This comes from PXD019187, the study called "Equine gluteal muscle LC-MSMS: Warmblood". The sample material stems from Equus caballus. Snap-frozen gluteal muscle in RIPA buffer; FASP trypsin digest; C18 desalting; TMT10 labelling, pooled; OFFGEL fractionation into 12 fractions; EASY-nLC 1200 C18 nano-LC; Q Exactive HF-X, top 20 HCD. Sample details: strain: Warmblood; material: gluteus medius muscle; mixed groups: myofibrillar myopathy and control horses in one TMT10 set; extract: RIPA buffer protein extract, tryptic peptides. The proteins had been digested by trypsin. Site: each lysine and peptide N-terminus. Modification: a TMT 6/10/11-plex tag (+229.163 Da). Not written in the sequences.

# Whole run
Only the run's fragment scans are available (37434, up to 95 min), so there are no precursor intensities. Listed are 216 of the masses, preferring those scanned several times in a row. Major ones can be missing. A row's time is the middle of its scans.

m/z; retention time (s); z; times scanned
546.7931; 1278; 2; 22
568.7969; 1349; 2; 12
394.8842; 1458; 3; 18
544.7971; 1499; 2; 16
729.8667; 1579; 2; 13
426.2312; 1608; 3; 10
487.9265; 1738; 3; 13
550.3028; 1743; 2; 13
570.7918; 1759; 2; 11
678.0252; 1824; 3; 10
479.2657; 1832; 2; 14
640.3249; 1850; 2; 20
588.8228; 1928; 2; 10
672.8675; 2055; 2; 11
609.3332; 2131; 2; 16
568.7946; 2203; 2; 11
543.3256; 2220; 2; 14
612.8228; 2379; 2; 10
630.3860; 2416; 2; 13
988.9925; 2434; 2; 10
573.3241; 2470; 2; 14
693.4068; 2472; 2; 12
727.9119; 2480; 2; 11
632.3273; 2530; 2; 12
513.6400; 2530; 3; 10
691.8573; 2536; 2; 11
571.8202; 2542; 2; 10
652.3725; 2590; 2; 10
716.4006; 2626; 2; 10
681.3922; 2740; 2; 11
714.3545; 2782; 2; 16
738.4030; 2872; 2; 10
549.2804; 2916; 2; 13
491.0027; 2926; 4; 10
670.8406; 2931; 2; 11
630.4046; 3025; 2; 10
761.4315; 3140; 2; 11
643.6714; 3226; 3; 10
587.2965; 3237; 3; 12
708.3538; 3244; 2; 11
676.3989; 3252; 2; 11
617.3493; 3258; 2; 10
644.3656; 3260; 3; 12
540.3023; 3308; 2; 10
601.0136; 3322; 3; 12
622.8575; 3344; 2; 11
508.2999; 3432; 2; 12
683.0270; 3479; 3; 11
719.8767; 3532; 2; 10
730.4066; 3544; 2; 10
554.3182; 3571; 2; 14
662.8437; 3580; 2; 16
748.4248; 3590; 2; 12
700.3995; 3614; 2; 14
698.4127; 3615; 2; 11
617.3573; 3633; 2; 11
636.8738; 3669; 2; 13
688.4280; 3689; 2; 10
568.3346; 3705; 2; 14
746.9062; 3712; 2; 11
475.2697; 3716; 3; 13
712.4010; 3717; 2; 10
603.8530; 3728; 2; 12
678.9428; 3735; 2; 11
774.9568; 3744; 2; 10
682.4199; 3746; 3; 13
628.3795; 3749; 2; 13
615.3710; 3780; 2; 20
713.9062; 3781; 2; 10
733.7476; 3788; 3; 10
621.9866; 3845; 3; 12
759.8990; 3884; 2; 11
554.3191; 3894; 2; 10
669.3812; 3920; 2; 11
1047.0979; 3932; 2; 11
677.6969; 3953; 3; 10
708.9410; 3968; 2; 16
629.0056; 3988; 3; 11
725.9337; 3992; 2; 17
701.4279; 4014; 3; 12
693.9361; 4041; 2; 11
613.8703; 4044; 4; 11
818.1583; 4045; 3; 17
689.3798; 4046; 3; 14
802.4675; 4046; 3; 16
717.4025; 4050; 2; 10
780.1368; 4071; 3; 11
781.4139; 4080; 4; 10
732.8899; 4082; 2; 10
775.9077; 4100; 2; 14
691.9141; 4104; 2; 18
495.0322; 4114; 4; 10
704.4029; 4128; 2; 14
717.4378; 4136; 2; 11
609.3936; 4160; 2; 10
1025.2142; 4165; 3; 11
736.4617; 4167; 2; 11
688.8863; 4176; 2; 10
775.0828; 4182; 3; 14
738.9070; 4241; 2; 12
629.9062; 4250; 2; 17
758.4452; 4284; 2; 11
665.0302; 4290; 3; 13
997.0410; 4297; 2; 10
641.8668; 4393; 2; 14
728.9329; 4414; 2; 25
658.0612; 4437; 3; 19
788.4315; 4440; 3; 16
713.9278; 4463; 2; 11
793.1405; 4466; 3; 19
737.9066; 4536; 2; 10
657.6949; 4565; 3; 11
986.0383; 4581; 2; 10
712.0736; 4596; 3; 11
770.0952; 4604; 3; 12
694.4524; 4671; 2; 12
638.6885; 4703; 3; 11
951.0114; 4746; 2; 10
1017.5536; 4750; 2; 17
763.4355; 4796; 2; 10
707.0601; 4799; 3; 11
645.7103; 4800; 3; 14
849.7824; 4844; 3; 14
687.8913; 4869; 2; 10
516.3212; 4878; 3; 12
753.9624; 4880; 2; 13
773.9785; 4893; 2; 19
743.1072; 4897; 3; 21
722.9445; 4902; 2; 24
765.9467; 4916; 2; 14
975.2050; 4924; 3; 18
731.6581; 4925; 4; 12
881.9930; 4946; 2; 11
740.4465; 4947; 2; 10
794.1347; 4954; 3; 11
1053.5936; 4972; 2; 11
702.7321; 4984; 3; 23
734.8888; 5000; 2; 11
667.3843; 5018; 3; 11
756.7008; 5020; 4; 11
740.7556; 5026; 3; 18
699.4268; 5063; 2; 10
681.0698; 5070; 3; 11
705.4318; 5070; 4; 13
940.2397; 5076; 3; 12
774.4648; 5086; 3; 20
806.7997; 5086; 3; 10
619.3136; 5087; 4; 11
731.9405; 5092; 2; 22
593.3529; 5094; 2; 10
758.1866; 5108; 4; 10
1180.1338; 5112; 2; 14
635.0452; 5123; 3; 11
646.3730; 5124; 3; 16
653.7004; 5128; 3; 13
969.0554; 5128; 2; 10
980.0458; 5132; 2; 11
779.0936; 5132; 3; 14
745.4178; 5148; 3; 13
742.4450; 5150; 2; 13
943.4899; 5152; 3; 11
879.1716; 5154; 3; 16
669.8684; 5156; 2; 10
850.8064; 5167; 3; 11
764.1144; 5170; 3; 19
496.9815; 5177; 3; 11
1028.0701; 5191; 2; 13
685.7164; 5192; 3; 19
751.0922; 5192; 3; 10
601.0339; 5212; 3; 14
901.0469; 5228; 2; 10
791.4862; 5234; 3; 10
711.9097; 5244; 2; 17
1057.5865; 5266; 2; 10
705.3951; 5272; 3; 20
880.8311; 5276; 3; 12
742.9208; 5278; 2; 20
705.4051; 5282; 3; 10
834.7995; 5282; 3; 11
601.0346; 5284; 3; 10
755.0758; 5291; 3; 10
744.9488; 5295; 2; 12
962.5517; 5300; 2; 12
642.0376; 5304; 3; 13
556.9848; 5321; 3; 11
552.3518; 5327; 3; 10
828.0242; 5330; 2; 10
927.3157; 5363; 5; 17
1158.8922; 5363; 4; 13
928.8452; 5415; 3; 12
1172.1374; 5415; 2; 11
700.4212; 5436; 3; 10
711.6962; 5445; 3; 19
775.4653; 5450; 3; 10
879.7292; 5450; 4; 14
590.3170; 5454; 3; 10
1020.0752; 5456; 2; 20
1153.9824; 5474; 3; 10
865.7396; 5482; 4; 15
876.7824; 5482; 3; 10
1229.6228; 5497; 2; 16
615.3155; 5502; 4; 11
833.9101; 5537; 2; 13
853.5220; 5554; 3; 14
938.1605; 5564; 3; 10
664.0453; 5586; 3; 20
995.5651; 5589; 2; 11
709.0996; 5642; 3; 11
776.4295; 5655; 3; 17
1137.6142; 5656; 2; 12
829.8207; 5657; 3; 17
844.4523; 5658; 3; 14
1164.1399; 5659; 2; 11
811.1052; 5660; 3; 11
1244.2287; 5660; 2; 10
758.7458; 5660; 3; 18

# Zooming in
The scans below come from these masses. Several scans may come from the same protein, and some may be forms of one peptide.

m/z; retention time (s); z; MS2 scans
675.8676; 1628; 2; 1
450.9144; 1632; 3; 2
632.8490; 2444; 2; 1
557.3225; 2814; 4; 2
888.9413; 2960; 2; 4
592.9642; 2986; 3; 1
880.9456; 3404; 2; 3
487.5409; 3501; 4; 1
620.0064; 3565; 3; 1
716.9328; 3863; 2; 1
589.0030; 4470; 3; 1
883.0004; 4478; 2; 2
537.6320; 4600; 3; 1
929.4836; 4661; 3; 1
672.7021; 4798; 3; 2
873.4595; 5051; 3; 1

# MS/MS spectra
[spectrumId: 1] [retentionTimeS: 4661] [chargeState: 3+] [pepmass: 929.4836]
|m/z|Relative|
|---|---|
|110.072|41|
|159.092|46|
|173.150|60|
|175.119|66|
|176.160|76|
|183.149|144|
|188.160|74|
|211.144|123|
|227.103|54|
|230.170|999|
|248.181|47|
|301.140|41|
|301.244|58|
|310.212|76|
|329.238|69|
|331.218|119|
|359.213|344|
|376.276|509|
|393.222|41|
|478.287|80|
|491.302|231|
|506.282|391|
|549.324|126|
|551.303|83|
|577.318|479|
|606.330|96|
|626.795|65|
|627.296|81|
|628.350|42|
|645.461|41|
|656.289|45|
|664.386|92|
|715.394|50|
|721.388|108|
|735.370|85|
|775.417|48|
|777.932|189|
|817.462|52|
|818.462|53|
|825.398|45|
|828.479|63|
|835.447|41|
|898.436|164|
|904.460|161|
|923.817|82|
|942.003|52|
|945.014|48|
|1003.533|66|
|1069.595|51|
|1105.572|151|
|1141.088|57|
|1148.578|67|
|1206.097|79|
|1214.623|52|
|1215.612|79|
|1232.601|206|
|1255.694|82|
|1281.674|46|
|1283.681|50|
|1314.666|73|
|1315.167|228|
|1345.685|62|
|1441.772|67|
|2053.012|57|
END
Labelled peaks:
mz,ion
376.276,y1
491.302,y2
606.330,y3
735.370,y4
898.436,y5
1255.694,y6
628.350,y6^2
1441.772,y7
721.388,y7^2
777.932,y8^2
835.447,y9^2
942.003,y11^2
1105.572,y14^2
1141.088,y15^2
1214.623,y16^2
359.213,b1
506.282,b2
577.318,b3
775.417,b5
904.460,b6
1003.533,b7
1232.601,b9
1345.685,b10
945.014,b12^2
1148.578,b15^2
1206.097,b16^2
331.218,a1
478.287,a2
549.324,a3
923.817,parent-NH3^3
656.289,internal PTEVND
159.092,W immonium
230.170,tag ion
Sequence: EFAPTEVNDIWKYEDDK (almost certain)

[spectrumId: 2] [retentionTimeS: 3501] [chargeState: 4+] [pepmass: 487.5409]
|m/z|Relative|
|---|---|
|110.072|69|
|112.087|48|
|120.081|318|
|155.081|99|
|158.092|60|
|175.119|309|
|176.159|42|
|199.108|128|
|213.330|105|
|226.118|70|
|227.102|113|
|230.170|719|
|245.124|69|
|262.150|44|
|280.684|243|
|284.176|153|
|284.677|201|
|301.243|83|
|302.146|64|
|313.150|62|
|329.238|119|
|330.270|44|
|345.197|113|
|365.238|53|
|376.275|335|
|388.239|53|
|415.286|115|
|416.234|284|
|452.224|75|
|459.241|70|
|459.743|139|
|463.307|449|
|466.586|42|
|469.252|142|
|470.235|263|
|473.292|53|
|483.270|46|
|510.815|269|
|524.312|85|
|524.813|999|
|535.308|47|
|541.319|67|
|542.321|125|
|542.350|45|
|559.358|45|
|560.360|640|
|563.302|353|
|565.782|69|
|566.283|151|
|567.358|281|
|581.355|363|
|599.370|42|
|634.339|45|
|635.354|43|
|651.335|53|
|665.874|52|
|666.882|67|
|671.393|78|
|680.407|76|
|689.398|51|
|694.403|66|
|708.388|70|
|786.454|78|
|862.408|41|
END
Labelled peaks:
mz,ion
376.275,y1
463.307,y2
560.360,y3
280.684,y3^2
689.398,y4
786.454,y5
345.197,b1
416.234,b2
563.302,b3
634.339,b4
524.813,b6^2
581.355,b7^2
694.403,b9^2
542.350,y3-H2O
671.393,y4-H2O
388.239,a2
535.308,a3
199.108,internal PE-CO
227.102,internal PE
415.286,internal GK
120.081,F immonium
230.170,tag ion
Sequence: DAFAGKLPEPSK (almost certain)

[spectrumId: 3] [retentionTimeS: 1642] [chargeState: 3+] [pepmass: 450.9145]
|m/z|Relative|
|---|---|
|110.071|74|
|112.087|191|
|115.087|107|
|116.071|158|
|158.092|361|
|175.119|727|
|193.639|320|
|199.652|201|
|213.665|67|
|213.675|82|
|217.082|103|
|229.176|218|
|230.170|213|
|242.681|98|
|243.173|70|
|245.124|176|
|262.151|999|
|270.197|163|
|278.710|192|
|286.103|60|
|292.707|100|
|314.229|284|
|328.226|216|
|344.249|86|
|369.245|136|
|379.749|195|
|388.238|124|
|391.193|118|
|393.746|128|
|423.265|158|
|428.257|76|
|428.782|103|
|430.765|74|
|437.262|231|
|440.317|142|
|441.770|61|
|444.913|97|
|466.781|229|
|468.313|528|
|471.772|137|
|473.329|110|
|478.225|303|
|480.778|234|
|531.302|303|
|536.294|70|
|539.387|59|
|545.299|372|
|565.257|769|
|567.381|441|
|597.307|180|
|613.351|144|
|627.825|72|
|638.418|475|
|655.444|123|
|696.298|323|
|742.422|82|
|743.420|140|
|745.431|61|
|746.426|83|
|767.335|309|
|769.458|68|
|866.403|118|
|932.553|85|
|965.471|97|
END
Labelled peaks:
mz,ion
175.119,y1
262.151,y2
391.193,y3
478.225,y4
565.257,y5
696.298,y6
767.335,y7
866.403,y8
965.471,y9
193.639,b1^2
243.173,b2^2
292.707,b3^2
655.444,b4
328.226,b4^2
393.746,b5^2
437.262,b6^2
480.778,b7^2
545.299,b8^2
158.092,y1-NH3
245.124,y2-NH3
468.313,b2-NH3
567.381,b3-NH3
638.418,b4-NH3
769.458,b5-NH3
428.257,b6-H2O^2
471.772,b7-H2O^2
536.294,b8-H2O^2
444.913,parent-H2O^3
217.082,internal SE
112.087,R-NH3 immonium
230.170,tag ion
Sequence: RVVAMSSESR (almost certain)

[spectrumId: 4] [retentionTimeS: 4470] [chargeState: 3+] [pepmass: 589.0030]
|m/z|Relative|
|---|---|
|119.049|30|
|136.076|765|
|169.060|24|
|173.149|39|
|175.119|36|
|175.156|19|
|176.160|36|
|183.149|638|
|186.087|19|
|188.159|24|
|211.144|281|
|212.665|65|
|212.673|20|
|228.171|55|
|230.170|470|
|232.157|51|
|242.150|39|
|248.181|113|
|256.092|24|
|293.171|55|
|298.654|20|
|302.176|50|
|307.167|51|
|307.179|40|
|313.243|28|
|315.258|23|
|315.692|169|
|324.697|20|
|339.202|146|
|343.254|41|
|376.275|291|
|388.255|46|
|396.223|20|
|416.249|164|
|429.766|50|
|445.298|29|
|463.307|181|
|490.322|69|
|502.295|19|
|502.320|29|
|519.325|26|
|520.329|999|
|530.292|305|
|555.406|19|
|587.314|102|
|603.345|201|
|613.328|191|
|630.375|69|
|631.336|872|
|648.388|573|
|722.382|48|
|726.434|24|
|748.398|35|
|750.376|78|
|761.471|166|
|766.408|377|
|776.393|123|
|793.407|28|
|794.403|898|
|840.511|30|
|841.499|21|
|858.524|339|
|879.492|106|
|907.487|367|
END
Labelled peaks:
mz,ion
376.275,y1
463.307,y2
232.157,y2^2
520.329,y3
648.388,y4
324.697,y4^2
761.471,y5
858.524,y6
429.766,y6^2
416.249,b1
530.292,b2
631.336,b3
794.403,b4
907.487,b5
445.298,y2-H2O
502.320,y3-H2O
630.375,y4-H2O
315.692,y4-H2O^2
840.511,y6-H2O
841.499,y6-NH3
613.328,b3-H2O
776.393,b4-H2O
388.255,a1
502.295,a2
603.345,a3
766.408,a4
879.492,a5
183.149,internal IP-CO
186.087,internal QG
211.144,internal IP
242.150,internal LQ
339.202,internal PLQ
396.223,internal PLQG
136.076,Y immonium
230.170,tag ion
Sequence: WNTYIPLQGSK (almost certain)

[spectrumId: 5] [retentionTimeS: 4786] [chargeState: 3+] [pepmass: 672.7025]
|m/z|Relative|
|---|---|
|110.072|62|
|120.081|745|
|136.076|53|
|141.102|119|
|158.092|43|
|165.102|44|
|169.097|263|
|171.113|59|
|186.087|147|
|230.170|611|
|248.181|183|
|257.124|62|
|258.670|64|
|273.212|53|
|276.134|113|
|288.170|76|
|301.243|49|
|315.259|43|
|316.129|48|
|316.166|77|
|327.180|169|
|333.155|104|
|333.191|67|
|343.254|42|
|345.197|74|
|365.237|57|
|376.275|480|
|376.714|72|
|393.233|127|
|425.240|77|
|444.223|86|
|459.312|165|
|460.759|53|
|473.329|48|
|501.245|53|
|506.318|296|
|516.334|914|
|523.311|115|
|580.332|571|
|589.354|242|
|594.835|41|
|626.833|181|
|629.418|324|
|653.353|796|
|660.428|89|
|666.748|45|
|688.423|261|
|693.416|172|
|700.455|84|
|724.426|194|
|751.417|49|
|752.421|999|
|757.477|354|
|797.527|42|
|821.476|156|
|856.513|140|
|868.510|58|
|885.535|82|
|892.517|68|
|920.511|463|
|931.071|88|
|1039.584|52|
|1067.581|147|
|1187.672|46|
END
Labelled peaks:
mz,ion
376.275,y1
523.311,y2
580.332,y3
693.416,y4
821.476,y6
393.233,b1
506.318,b2
653.353,b3
752.421,b4
920.511,b6
1067.581,b7
459.312,y2-CH4SO
516.334,y3-CH4SO
629.418,y4-CH4SO
700.455,y5-CH4SO
757.477,y6-CH4SO
885.535,y7-CH4SO
589.354,b3-CH4SO
688.423,b4-CH4SO
856.513,b6-CH4SO
365.237,a1
724.426,a4
892.517,a6
1039.584,a7
141.102,internal PA-CO
158.092,internal QG-CO
169.097,internal PA
171.113,internal LG
186.087,internal QG
257.124,internal QGA
276.134,internal FQ
316.166,internal PAF
333.155,internal FQG
444.223,internal PAFQ
501.245,internal PAFQG
120.081,F immonium
136.076,Y immonium
230.170,tag ion
Sequence: YLM[Oxidation]VPAFQGALGM[Oxidation]K (almost certain)

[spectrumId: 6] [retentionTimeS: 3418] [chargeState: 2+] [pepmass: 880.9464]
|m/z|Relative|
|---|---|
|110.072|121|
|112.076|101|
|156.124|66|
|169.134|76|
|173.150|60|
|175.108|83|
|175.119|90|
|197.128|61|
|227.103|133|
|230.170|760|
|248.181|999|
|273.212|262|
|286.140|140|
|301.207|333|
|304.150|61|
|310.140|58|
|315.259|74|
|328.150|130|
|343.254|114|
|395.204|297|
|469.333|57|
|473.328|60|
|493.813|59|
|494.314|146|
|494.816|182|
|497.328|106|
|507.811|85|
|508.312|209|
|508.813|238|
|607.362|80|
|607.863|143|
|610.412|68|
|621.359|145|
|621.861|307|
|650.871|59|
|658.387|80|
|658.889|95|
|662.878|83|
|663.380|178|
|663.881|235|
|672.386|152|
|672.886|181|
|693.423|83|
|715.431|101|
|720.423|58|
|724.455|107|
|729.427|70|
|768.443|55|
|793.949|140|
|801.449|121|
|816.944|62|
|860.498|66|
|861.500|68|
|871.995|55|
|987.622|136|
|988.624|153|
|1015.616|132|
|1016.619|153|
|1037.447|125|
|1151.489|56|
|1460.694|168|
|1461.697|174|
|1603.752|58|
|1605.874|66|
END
Labelled peaks:
mz,ion
175.119,y1
395.204,y3
1037.447,y9
1151.489,y10
1460.694,y13
301.207,b1
497.328,b3
610.412,b4
724.455,b5
273.212,a1
469.333,a3
230.170,tag ion
1461.697,y13 isotope
Sequence: APVLNPNQGMDYGR (highly likely)

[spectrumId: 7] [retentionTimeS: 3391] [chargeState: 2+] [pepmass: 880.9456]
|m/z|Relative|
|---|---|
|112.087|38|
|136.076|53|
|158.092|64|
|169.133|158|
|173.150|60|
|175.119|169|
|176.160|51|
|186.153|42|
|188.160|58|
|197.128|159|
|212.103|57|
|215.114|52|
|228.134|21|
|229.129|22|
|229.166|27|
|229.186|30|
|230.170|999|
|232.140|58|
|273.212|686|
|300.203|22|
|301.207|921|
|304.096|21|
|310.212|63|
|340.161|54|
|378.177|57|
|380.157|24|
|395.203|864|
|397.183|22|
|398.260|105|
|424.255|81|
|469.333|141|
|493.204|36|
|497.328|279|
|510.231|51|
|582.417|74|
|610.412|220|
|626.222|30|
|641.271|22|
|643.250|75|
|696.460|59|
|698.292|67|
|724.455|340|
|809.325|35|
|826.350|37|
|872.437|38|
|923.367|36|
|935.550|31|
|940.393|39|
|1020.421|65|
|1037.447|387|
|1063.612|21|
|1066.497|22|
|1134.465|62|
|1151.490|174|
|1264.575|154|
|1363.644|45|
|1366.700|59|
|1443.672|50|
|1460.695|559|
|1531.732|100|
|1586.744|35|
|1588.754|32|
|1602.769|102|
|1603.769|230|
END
Same precursor as scan 6 and at about the same time. The peaks in common include scan 6's b3, b4, b5, y1, y3, y9, y10 and y13.
Labelled peaks:
mz,ion
175.119,y1
232.140,y2
395.203,y3
510.231,y4
641.271,y5
698.292,y6
826.350,y7
940.393,y8
1037.447,y9
1151.490,y10
1264.575,y11
1363.644,y12
1460.695,y13
301.207,b1
398.260,b2
497.328,b3
610.412,b4
724.455,b5
935.550,b7
1063.612,b8
1366.700,b11
158.092,y1-NH3
215.114,y2-NH3
378.177,y3-NH3
493.204,y4-NH3
809.325,y7-NH3
923.367,y8-NH3
1020.421,y9-NH3
1134.465,y10-NH3
1443.672,y13-NH3
273.212,a1
469.333,a3
582.417,a4
696.460,a5
872.437,parent-NH3^2
169.133,internal PV-CO
197.128,internal PV
212.103,internal NP
228.134,internal LN
304.096,internal GMD
310.212,internal PVL
340.161,internal PNQ
397.183,internal PNQG
424.255,internal PVLN
643.250,internal PNQGMD
112.087,R-NH3 immonium
136.076,Y immonium
230.170,tag ion
Sequence: APVLNPNQGMDYGR (almost certain)

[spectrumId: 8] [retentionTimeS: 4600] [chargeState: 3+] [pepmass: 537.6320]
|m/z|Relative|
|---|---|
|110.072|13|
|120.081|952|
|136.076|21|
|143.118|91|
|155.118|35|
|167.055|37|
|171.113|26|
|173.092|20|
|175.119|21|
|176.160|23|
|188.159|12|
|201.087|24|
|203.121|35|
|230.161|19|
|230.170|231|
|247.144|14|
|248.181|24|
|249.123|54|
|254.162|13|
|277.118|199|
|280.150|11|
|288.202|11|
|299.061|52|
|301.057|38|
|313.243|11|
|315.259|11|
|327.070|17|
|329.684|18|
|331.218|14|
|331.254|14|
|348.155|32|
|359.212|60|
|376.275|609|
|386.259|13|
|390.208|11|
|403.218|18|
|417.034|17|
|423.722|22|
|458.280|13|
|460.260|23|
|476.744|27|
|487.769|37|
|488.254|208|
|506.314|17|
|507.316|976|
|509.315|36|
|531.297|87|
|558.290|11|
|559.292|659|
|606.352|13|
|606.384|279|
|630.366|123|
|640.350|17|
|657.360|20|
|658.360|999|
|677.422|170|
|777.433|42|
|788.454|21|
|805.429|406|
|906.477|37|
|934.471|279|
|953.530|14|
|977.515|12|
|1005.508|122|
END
Labelled peaks:
mz,ion
376.275,y1
507.316,y2
254.162,y2^2
606.384,y3
677.422,y4
953.530,y6
359.212,b1
488.254,b2
559.292,b3
658.360,b4
805.429,b5
934.471,b6
1005.508,b7
788.454,y5-H2O
640.350,b4-H2O
331.218,a1
460.260,a2
531.297,a3
630.366,a4
777.433,a5
906.477,a6
977.515,a7
143.118,internal AV-CO
171.113,internal AV
173.092,internal EA-CO
201.087,internal EA
247.144,internal VF
249.123,internal FE-CO
277.118,internal FE
348.155,internal FEA
120.081,F immonium
230.170,tag ion
Sequence: EEAVFEAVMK (almost certain)

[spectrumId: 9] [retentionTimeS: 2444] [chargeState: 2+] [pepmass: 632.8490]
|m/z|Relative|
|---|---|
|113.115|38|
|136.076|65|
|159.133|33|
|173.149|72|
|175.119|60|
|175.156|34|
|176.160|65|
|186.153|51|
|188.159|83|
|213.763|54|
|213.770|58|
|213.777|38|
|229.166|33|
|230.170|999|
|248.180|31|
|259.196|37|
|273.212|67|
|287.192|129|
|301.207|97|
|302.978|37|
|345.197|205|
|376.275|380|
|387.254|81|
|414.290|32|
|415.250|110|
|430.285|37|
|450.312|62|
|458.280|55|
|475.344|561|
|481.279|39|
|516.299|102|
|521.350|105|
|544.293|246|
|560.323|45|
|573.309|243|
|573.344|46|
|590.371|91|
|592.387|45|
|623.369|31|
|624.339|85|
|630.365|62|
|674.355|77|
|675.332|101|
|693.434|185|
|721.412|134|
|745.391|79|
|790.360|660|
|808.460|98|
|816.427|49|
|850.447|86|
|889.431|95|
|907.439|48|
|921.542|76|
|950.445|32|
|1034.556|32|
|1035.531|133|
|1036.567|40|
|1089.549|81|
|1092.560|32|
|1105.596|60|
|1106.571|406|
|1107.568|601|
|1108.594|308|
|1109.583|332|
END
Labelled peaks:
mz,ion
376.275,y1
475.344,y2
590.371,y3
721.412,y4
850.447,y5
287.192,b1
415.250,b2
544.293,b3
675.332,b4
790.360,b5
889.431,b6
573.344,y3-NH3
259.196,a1
387.254,a2
516.299,a3
624.339,parent-NH3^2
230.170,tag ion
Sequence: GQEMDVK (almost certain)

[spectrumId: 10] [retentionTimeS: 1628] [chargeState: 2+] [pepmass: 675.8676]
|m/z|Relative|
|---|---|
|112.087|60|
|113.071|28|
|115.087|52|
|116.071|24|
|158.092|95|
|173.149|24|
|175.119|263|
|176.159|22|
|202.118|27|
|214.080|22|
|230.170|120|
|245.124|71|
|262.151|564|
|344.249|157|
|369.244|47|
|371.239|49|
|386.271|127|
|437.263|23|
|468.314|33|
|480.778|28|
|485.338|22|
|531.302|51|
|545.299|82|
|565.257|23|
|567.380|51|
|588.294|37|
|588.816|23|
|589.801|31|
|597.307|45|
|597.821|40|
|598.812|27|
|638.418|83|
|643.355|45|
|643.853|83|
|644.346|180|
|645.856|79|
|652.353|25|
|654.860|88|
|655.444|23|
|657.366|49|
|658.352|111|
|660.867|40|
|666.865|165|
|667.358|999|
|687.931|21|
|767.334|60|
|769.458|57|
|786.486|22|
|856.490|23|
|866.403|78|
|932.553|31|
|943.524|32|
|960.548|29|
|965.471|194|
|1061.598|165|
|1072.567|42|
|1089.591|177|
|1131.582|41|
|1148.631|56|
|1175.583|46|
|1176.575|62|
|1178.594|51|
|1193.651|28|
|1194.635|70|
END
The same neutral mass as scan 3, in a different charge state and at about the same time. Recurring here: scan 3's b7^2, b8^2, y1, y2, y5, y7, y8 and y9.
Labelled peaks:
mz,ion
175.119,y1
262.151,y2
565.257,y5
767.334,y7
866.403,y8
965.471,y9
386.271,b1
485.338,b2
655.444,b4
786.486,b5
437.263,b6^2
960.548,b7
480.778,b7^2
1089.591,b8
545.299,b8^2
588.816,b9^2
158.092,y1-NH3
245.124,y2-NH3
468.314,b2-NH3
567.380,b3-NH3
638.418,b4-NH3
769.458,b5-NH3
856.490,b6-NH3
943.524,b7-NH3
1072.567,b8-NH3
932.553,a7
1061.598,a8
666.865,parent-H2O^2
667.358,parent-NH3^2
112.087,R-NH3 immonium
230.170,tag ion
Sequence: RVVAMSSESR (almost certain)

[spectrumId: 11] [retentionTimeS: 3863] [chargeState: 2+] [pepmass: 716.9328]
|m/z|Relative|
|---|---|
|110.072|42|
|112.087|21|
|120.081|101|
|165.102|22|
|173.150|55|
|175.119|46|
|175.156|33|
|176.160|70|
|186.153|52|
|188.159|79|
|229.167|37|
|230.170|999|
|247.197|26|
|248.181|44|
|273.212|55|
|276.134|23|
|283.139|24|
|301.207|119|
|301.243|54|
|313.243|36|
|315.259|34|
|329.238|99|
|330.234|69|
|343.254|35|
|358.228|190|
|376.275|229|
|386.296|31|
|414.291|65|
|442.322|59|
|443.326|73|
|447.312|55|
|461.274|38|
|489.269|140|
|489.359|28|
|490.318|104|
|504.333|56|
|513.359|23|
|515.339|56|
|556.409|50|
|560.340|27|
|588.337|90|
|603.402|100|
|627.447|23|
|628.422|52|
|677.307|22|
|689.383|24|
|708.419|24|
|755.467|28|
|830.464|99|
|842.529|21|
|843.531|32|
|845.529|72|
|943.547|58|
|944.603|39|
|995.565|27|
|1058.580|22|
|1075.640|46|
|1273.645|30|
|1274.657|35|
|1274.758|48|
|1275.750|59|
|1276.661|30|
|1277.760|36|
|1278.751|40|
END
Labelled peaks:
mz,ion
376.275,y1
490.318,y2
603.402,y3
845.529,y5
944.603,y6
1075.640,y7
358.228,b1
489.269,b2
588.337,b3
830.464,b5
943.547,b6
330.234,a1
461.274,a2
560.340,a3
708.419,parent-NH3^2
230.170,tag ion
Sequence: QMVEILNK (almost certain)

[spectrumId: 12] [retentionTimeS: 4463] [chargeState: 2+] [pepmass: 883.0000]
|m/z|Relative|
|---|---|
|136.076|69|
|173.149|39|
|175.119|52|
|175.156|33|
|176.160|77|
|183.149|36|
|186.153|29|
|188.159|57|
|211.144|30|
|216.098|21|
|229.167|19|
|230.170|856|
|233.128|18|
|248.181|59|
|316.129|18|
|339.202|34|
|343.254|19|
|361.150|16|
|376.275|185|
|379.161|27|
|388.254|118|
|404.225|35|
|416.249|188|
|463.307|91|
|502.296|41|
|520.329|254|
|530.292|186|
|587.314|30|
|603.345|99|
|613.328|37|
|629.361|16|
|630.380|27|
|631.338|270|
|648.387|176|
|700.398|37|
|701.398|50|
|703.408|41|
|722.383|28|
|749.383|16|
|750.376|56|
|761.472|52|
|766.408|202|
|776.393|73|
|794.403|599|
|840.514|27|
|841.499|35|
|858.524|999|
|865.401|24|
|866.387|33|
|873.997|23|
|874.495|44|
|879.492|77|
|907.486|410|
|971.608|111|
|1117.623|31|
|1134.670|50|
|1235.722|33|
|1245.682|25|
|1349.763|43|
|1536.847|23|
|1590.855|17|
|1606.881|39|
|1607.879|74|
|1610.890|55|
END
Same neutral mass as scan 4, at another charge and at about the same time. Recurring here: scan 4's b4, b5, y1, y2, y3, y4, y5 and y6.
Labelled peaks:
mz,ion
376.275,y1
463.307,y2
520.329,y3
648.387,y4
761.472,y5
858.524,y6
971.608,y7
1134.670,y8
1235.722,y9
1349.763,y10
416.249,b1
530.292,b2
631.338,b3
794.403,b4
907.486,b5
1117.623,b7
1245.682,b8
630.380,y4-H2O
840.514,y6-H2O
841.499,y6-NH3
613.328,b3-H2O
776.393,b4-H2O
388.254,a1
502.296,a2
603.345,a3
766.408,a4
879.492,a5
873.997,parent-H2O^2
874.495,parent-NH3^2
183.149,internal IP-CO
211.144,internal IP
216.098,internal NT
339.202,internal PLQ
361.150,internal NTY-H2O
379.161,internal NTY
136.076,Y immonium
230.170,tag ion
Sequence: WNTYIPLQGSK (almost certain)

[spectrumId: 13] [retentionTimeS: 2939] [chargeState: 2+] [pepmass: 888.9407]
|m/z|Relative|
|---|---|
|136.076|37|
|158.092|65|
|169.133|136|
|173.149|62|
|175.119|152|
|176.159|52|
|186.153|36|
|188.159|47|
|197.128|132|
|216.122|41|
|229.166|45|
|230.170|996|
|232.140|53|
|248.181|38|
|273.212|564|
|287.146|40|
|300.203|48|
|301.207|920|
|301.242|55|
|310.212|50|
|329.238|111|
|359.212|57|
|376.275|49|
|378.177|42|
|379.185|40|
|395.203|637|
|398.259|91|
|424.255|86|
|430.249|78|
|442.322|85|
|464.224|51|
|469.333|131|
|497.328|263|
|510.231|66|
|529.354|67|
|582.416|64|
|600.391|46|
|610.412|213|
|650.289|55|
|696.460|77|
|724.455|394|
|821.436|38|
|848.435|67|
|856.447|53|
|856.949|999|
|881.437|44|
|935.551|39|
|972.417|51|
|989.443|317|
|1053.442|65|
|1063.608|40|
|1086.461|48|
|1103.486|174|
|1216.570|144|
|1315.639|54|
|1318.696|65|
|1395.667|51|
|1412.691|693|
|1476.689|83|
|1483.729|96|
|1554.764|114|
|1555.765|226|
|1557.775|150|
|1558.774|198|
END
Against scan 6, this peptide measures about 15.99 Da heavier. Recurring here: scan 6's b1, b3, b4, b5, y1 and y3. Shifted by that mass: that scan's y9 to 1053.442, y13 to 1476.689.
Labelled peaks:
mz,ion
175.119,y1
232.140,y2
395.203,y3
510.231,y4
1053.442,y9
1476.689,y13
301.207,b1
398.259,b2
497.328,b3
610.412,b4
724.455,b5
935.551,b7
1063.608,b8
158.092,y1-NH3
378.177,y3-NH3
650.289,y6-CH4SO
989.443,y9-CH4SO
1103.486,y10-CH4SO
1216.570,y11-CH4SO
1315.639,y12-CH4SO
1412.691,y13-CH4SO
1318.696,b11-CH4SO
273.212,a1
469.333,a3
582.416,a4
696.460,a5
856.949,parent-CH4SO^2
310.212,internal PVL
424.255,internal PVLN
136.076,Y immonium
230.170,tag ion
Sequence: APVLNPNQGM[Oxidation]DYGR (almost certain)

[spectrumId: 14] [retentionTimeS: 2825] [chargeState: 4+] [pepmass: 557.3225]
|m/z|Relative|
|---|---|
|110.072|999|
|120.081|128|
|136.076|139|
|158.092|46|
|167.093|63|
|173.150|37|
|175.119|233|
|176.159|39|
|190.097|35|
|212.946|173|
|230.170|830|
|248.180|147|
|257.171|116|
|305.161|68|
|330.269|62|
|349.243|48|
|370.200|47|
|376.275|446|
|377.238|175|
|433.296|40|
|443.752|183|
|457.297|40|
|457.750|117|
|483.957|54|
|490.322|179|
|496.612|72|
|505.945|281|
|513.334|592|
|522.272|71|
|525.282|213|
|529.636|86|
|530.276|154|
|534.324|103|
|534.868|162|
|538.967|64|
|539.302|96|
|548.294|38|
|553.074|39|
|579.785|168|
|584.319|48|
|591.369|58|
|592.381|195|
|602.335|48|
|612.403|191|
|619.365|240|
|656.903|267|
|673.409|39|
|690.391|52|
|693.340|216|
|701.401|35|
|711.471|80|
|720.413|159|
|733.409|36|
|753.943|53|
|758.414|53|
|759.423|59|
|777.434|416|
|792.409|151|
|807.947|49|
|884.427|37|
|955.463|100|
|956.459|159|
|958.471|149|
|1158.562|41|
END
Labelled peaks:
mz,ion
376.275,y1
513.334,y2
257.171,y2^2
612.403,y3
711.471,y4
534.868,y5^2
592.381,y6^2
656.903,y7^2
483.957,y8^3
753.943,y9^2
377.238,b1
490.322,b2
619.365,b3
720.413,b4
777.434,b5
457.750,b6^2
522.272,b7^2
1158.562,b8
579.785,b8^2
758.414,b9^2
505.945,b9^3
807.947,b10^2
538.967,b10^3
759.423,b5-H2O
349.243,a1
591.369,a3
553.074,parent-NH3^4
584.319,internal EDK-H2O
602.335,internal EDK
701.401,internal EDKV
110.072,H immonium
120.081,F immonium
230.170,tag ion
539.302,b10^3 isotope
Sequence: FLETGHEDKVVHK (almost certain)

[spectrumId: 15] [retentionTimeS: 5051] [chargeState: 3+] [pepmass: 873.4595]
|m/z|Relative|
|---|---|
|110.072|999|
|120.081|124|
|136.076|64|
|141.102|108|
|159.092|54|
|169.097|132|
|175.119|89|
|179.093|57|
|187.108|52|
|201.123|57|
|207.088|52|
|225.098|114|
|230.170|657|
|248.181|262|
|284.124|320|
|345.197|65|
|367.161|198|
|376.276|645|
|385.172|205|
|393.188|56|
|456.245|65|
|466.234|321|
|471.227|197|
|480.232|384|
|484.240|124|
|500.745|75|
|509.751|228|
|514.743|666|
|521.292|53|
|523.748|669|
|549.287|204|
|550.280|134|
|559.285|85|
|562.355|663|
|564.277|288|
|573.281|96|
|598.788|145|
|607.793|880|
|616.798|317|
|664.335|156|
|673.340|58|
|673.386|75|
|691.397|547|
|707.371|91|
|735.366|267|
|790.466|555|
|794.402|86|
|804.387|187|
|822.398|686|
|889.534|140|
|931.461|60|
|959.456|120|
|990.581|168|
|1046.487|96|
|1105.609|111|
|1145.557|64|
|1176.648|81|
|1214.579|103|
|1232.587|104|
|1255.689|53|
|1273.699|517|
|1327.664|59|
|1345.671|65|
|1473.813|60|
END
Labelled peaks:
mz,ion
376.276,y1
562.355,y2
691.397,y3
790.466,y4
889.534,y5
990.581,y6
1105.609,y7
1176.648,y8
1273.699,y9
1473.813,y11
345.197,b1
549.287,b3
735.366,b4
822.398,b5
959.456,b6
480.232,b6^2
1046.487,b7
523.748,b7^2
1145.557,b8
573.281,b8^2
1232.587,b9
616.798,b9^2
1345.671,b10
673.340,b10^2
673.386,y3-H2O
1255.689,y9-H2O
804.387,b5-H2O
471.227,b6-H2O^2
514.743,b7-H2O^2
564.277,b8-H2O^2
1214.579,b9-H2O
607.793,b9-H2O^2
1327.664,b10-H2O
664.335,b10-H2O^2
521.292,a3
707.371,a4
794.402,a5
931.461,a6
141.102,internal PA-CO
169.097,internal PA
187.108,internal SV
201.123,internal SL
207.088,internal SH-H2O
225.098,internal SH
284.124,internal PAD
385.172,internal PADT
484.240,internal PADTV
110.072,H immonium
120.081,F immonium
159.092,W immonium
230.170,tag ion
Sequence: DGFWSHSVSLPADTVVEWK (almost certain)

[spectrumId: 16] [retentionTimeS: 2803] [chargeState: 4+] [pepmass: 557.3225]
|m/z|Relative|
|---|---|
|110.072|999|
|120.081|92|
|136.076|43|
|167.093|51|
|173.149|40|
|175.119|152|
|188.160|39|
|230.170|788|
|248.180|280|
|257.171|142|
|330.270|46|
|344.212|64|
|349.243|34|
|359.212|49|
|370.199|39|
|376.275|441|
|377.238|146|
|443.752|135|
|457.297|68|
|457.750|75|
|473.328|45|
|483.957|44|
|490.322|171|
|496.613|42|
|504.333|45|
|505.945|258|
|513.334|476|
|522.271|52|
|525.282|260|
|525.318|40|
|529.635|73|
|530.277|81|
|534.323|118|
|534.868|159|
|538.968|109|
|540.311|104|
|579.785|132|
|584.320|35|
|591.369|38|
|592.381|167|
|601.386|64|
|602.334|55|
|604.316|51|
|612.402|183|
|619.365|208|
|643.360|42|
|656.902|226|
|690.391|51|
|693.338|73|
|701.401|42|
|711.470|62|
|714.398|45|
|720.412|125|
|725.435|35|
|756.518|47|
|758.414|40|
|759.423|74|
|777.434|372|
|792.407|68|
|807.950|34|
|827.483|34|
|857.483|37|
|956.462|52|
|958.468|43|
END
The same precursor as scan 14 and at about the same time. The peaks in common include that scan's y2, y2^2, y3, y4, y5^2, y6^2, y7^2 and y8^3.
Labelled peaks:
mz,ion
376.275,y1
513.334,y2
257.171,y2^2
612.402,y3
711.470,y4
534.868,y5^2
592.381,y6^2
656.902,y7^2
725.435,y8^2
483.957,y8^3
377.238,b1
490.322,b2
619.365,b3
720.412,b4
777.434,b5
457.750,b6^2
522.271,b7^2
579.785,b8^2
758.414,b9^2
505.945,b9^3
807.950,b10^2
538.968,b10^3
857.483,b11^2
759.423,b5-H2O
349.243,a1
591.369,a3
584.320,internal EDK-H2O
602.334,internal EDK
701.401,internal EDKV
110.072,H immonium
120.081,F immonium
230.170,tag ion
Sequence: FLETGHEDKVVHK (almost certain)

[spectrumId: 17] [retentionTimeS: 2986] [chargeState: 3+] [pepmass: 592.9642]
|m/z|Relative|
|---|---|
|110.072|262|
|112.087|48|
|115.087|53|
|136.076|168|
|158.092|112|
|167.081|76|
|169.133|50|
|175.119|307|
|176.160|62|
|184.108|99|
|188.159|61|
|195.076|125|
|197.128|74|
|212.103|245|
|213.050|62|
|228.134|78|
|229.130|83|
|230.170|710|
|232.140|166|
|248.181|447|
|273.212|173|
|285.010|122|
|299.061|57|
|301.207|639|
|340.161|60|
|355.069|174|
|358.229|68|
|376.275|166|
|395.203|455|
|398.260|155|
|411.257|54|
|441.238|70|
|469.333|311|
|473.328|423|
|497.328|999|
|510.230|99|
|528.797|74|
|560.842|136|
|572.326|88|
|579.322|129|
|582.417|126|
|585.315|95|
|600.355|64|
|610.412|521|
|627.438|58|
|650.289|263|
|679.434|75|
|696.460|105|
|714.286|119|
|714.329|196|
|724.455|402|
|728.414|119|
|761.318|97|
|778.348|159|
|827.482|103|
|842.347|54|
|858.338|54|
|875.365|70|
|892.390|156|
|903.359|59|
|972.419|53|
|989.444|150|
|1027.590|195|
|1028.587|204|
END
The same neutral mass as scan 13, in a different charge state. Recurring here: scan 13's b2, b3, b4, b5, y1, y2, y3 and y4.
Labelled peaks:
mz,ion
175.119,y1
232.140,y2
395.203,y3
510.230,y4
714.286,y6
842.347,y7
301.207,b1
398.260,b2
497.328,b3
610.412,b4
724.455,b5
158.092,y1-NH3
650.289,y6-CH4SO
778.348,y7-CH4SO
892.390,y8-CH4SO
989.444,y9-CH4SO
273.212,a1
469.333,a3
582.417,a4
696.460,a5
169.133,internal PV-CO
184.108,internal NP-CO
197.128,internal PV
212.103,internal NP
228.134,internal LN
340.161,internal PNQ
112.087,R-NH3 immonium
136.076,Y immonium
230.170,tag ion
Sequence: APVLNPNQGM[Oxidation]DYGR (almost certain)

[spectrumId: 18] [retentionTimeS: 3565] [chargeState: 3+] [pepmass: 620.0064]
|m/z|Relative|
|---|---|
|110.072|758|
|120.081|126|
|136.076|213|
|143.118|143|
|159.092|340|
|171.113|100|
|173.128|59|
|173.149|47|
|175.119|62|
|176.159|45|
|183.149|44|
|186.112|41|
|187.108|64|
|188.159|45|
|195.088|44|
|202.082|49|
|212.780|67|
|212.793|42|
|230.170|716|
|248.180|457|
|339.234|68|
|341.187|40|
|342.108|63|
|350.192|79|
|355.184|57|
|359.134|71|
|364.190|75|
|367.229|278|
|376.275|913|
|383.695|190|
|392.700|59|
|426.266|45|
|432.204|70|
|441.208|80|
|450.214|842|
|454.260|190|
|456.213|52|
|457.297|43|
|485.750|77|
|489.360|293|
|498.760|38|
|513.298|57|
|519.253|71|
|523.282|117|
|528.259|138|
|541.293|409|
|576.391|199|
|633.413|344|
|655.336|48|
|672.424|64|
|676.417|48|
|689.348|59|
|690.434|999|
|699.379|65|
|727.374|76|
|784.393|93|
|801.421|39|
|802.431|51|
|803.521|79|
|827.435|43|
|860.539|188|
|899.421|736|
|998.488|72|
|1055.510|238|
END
Labelled peaks:
mz,ion
376.275,y1
489.360,y2
576.391,y3
633.413,y4
690.434,y5
803.521,y6
860.539,y7
367.229,b1
454.260,b2
541.293,b3
727.374,b4
364.190,b4^2
784.393,b5
392.700,b5^2
899.421,b6
450.214,b6^2
998.488,b7
1055.510,b8
528.259,b8^2
672.424,y5-H2O
523.282,b3-H2O
355.184,b4-H2O^2
383.695,b5-H2O^2
441.208,b6-H2O^2
519.253,b8-H2O^2
339.234,a1
426.266,a2
513.298,a3
699.379,a4
143.118,internal GL-CO
171.113,internal GL
202.082,internal GGS
359.134,internal WGD
110.072,H immonium
159.092,W immonium
230.170,tag ion
Sequence: HSSWGDVGLGGSLK (almost certain)

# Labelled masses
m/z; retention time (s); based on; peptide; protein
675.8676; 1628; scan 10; RVVAMSSESR; STBD1
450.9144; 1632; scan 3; RVVAMSSESR; STBD1
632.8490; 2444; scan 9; GQEMDVK; STBD1
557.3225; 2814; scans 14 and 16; FLETGHEDKVVHK; STBD1
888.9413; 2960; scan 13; APVLNPNQGM[Oxidation]DYGR; STBD1
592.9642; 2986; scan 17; APVLNPNQGM[Oxidation]DYGR; STBD1
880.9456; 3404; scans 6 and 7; APVLNPNQGMDYGR; STBD1
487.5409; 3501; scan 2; DAFAGKLPEPSK; KLHL41
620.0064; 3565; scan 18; HSSWGDVGLGGSLK; STBD1
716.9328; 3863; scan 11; QMVEILNK; GLRX3
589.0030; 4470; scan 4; WNTYIPLQGSK; STBD1
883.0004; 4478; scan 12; WNTYIPLQGSK; STBD1
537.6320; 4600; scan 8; EEAVFEAVMK; KLHL41
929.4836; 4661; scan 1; EFAPTEVNDIWKYEDDK; KLHL41
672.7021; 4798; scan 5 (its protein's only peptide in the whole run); YLM[Oxidation]VPAFQGALGM[Oxidation]K; IGBP1 (rests on one peptide)
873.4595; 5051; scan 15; DGFWSHSVSLPADTVVEWK; STBD1

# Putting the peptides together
- Scans 1, 2 and 8: 3 peptides of Kelch-like protein 41 (KLHL41, F6W4S0). These scans cover residues 217-226, 281-292 and 583-599 of its 630 residues.
- Scans 3, 4, 6, 7, 9, 10, 12, 13, 14, 15, 16, 17 and 18: 7 peptides of Starch-binding domain-containing protein 1 (STBD1, A0A9L0RI06). These scans cover residues 204-231, 239-245, 248-257, 288-317 and 336-348 of its 353 residues.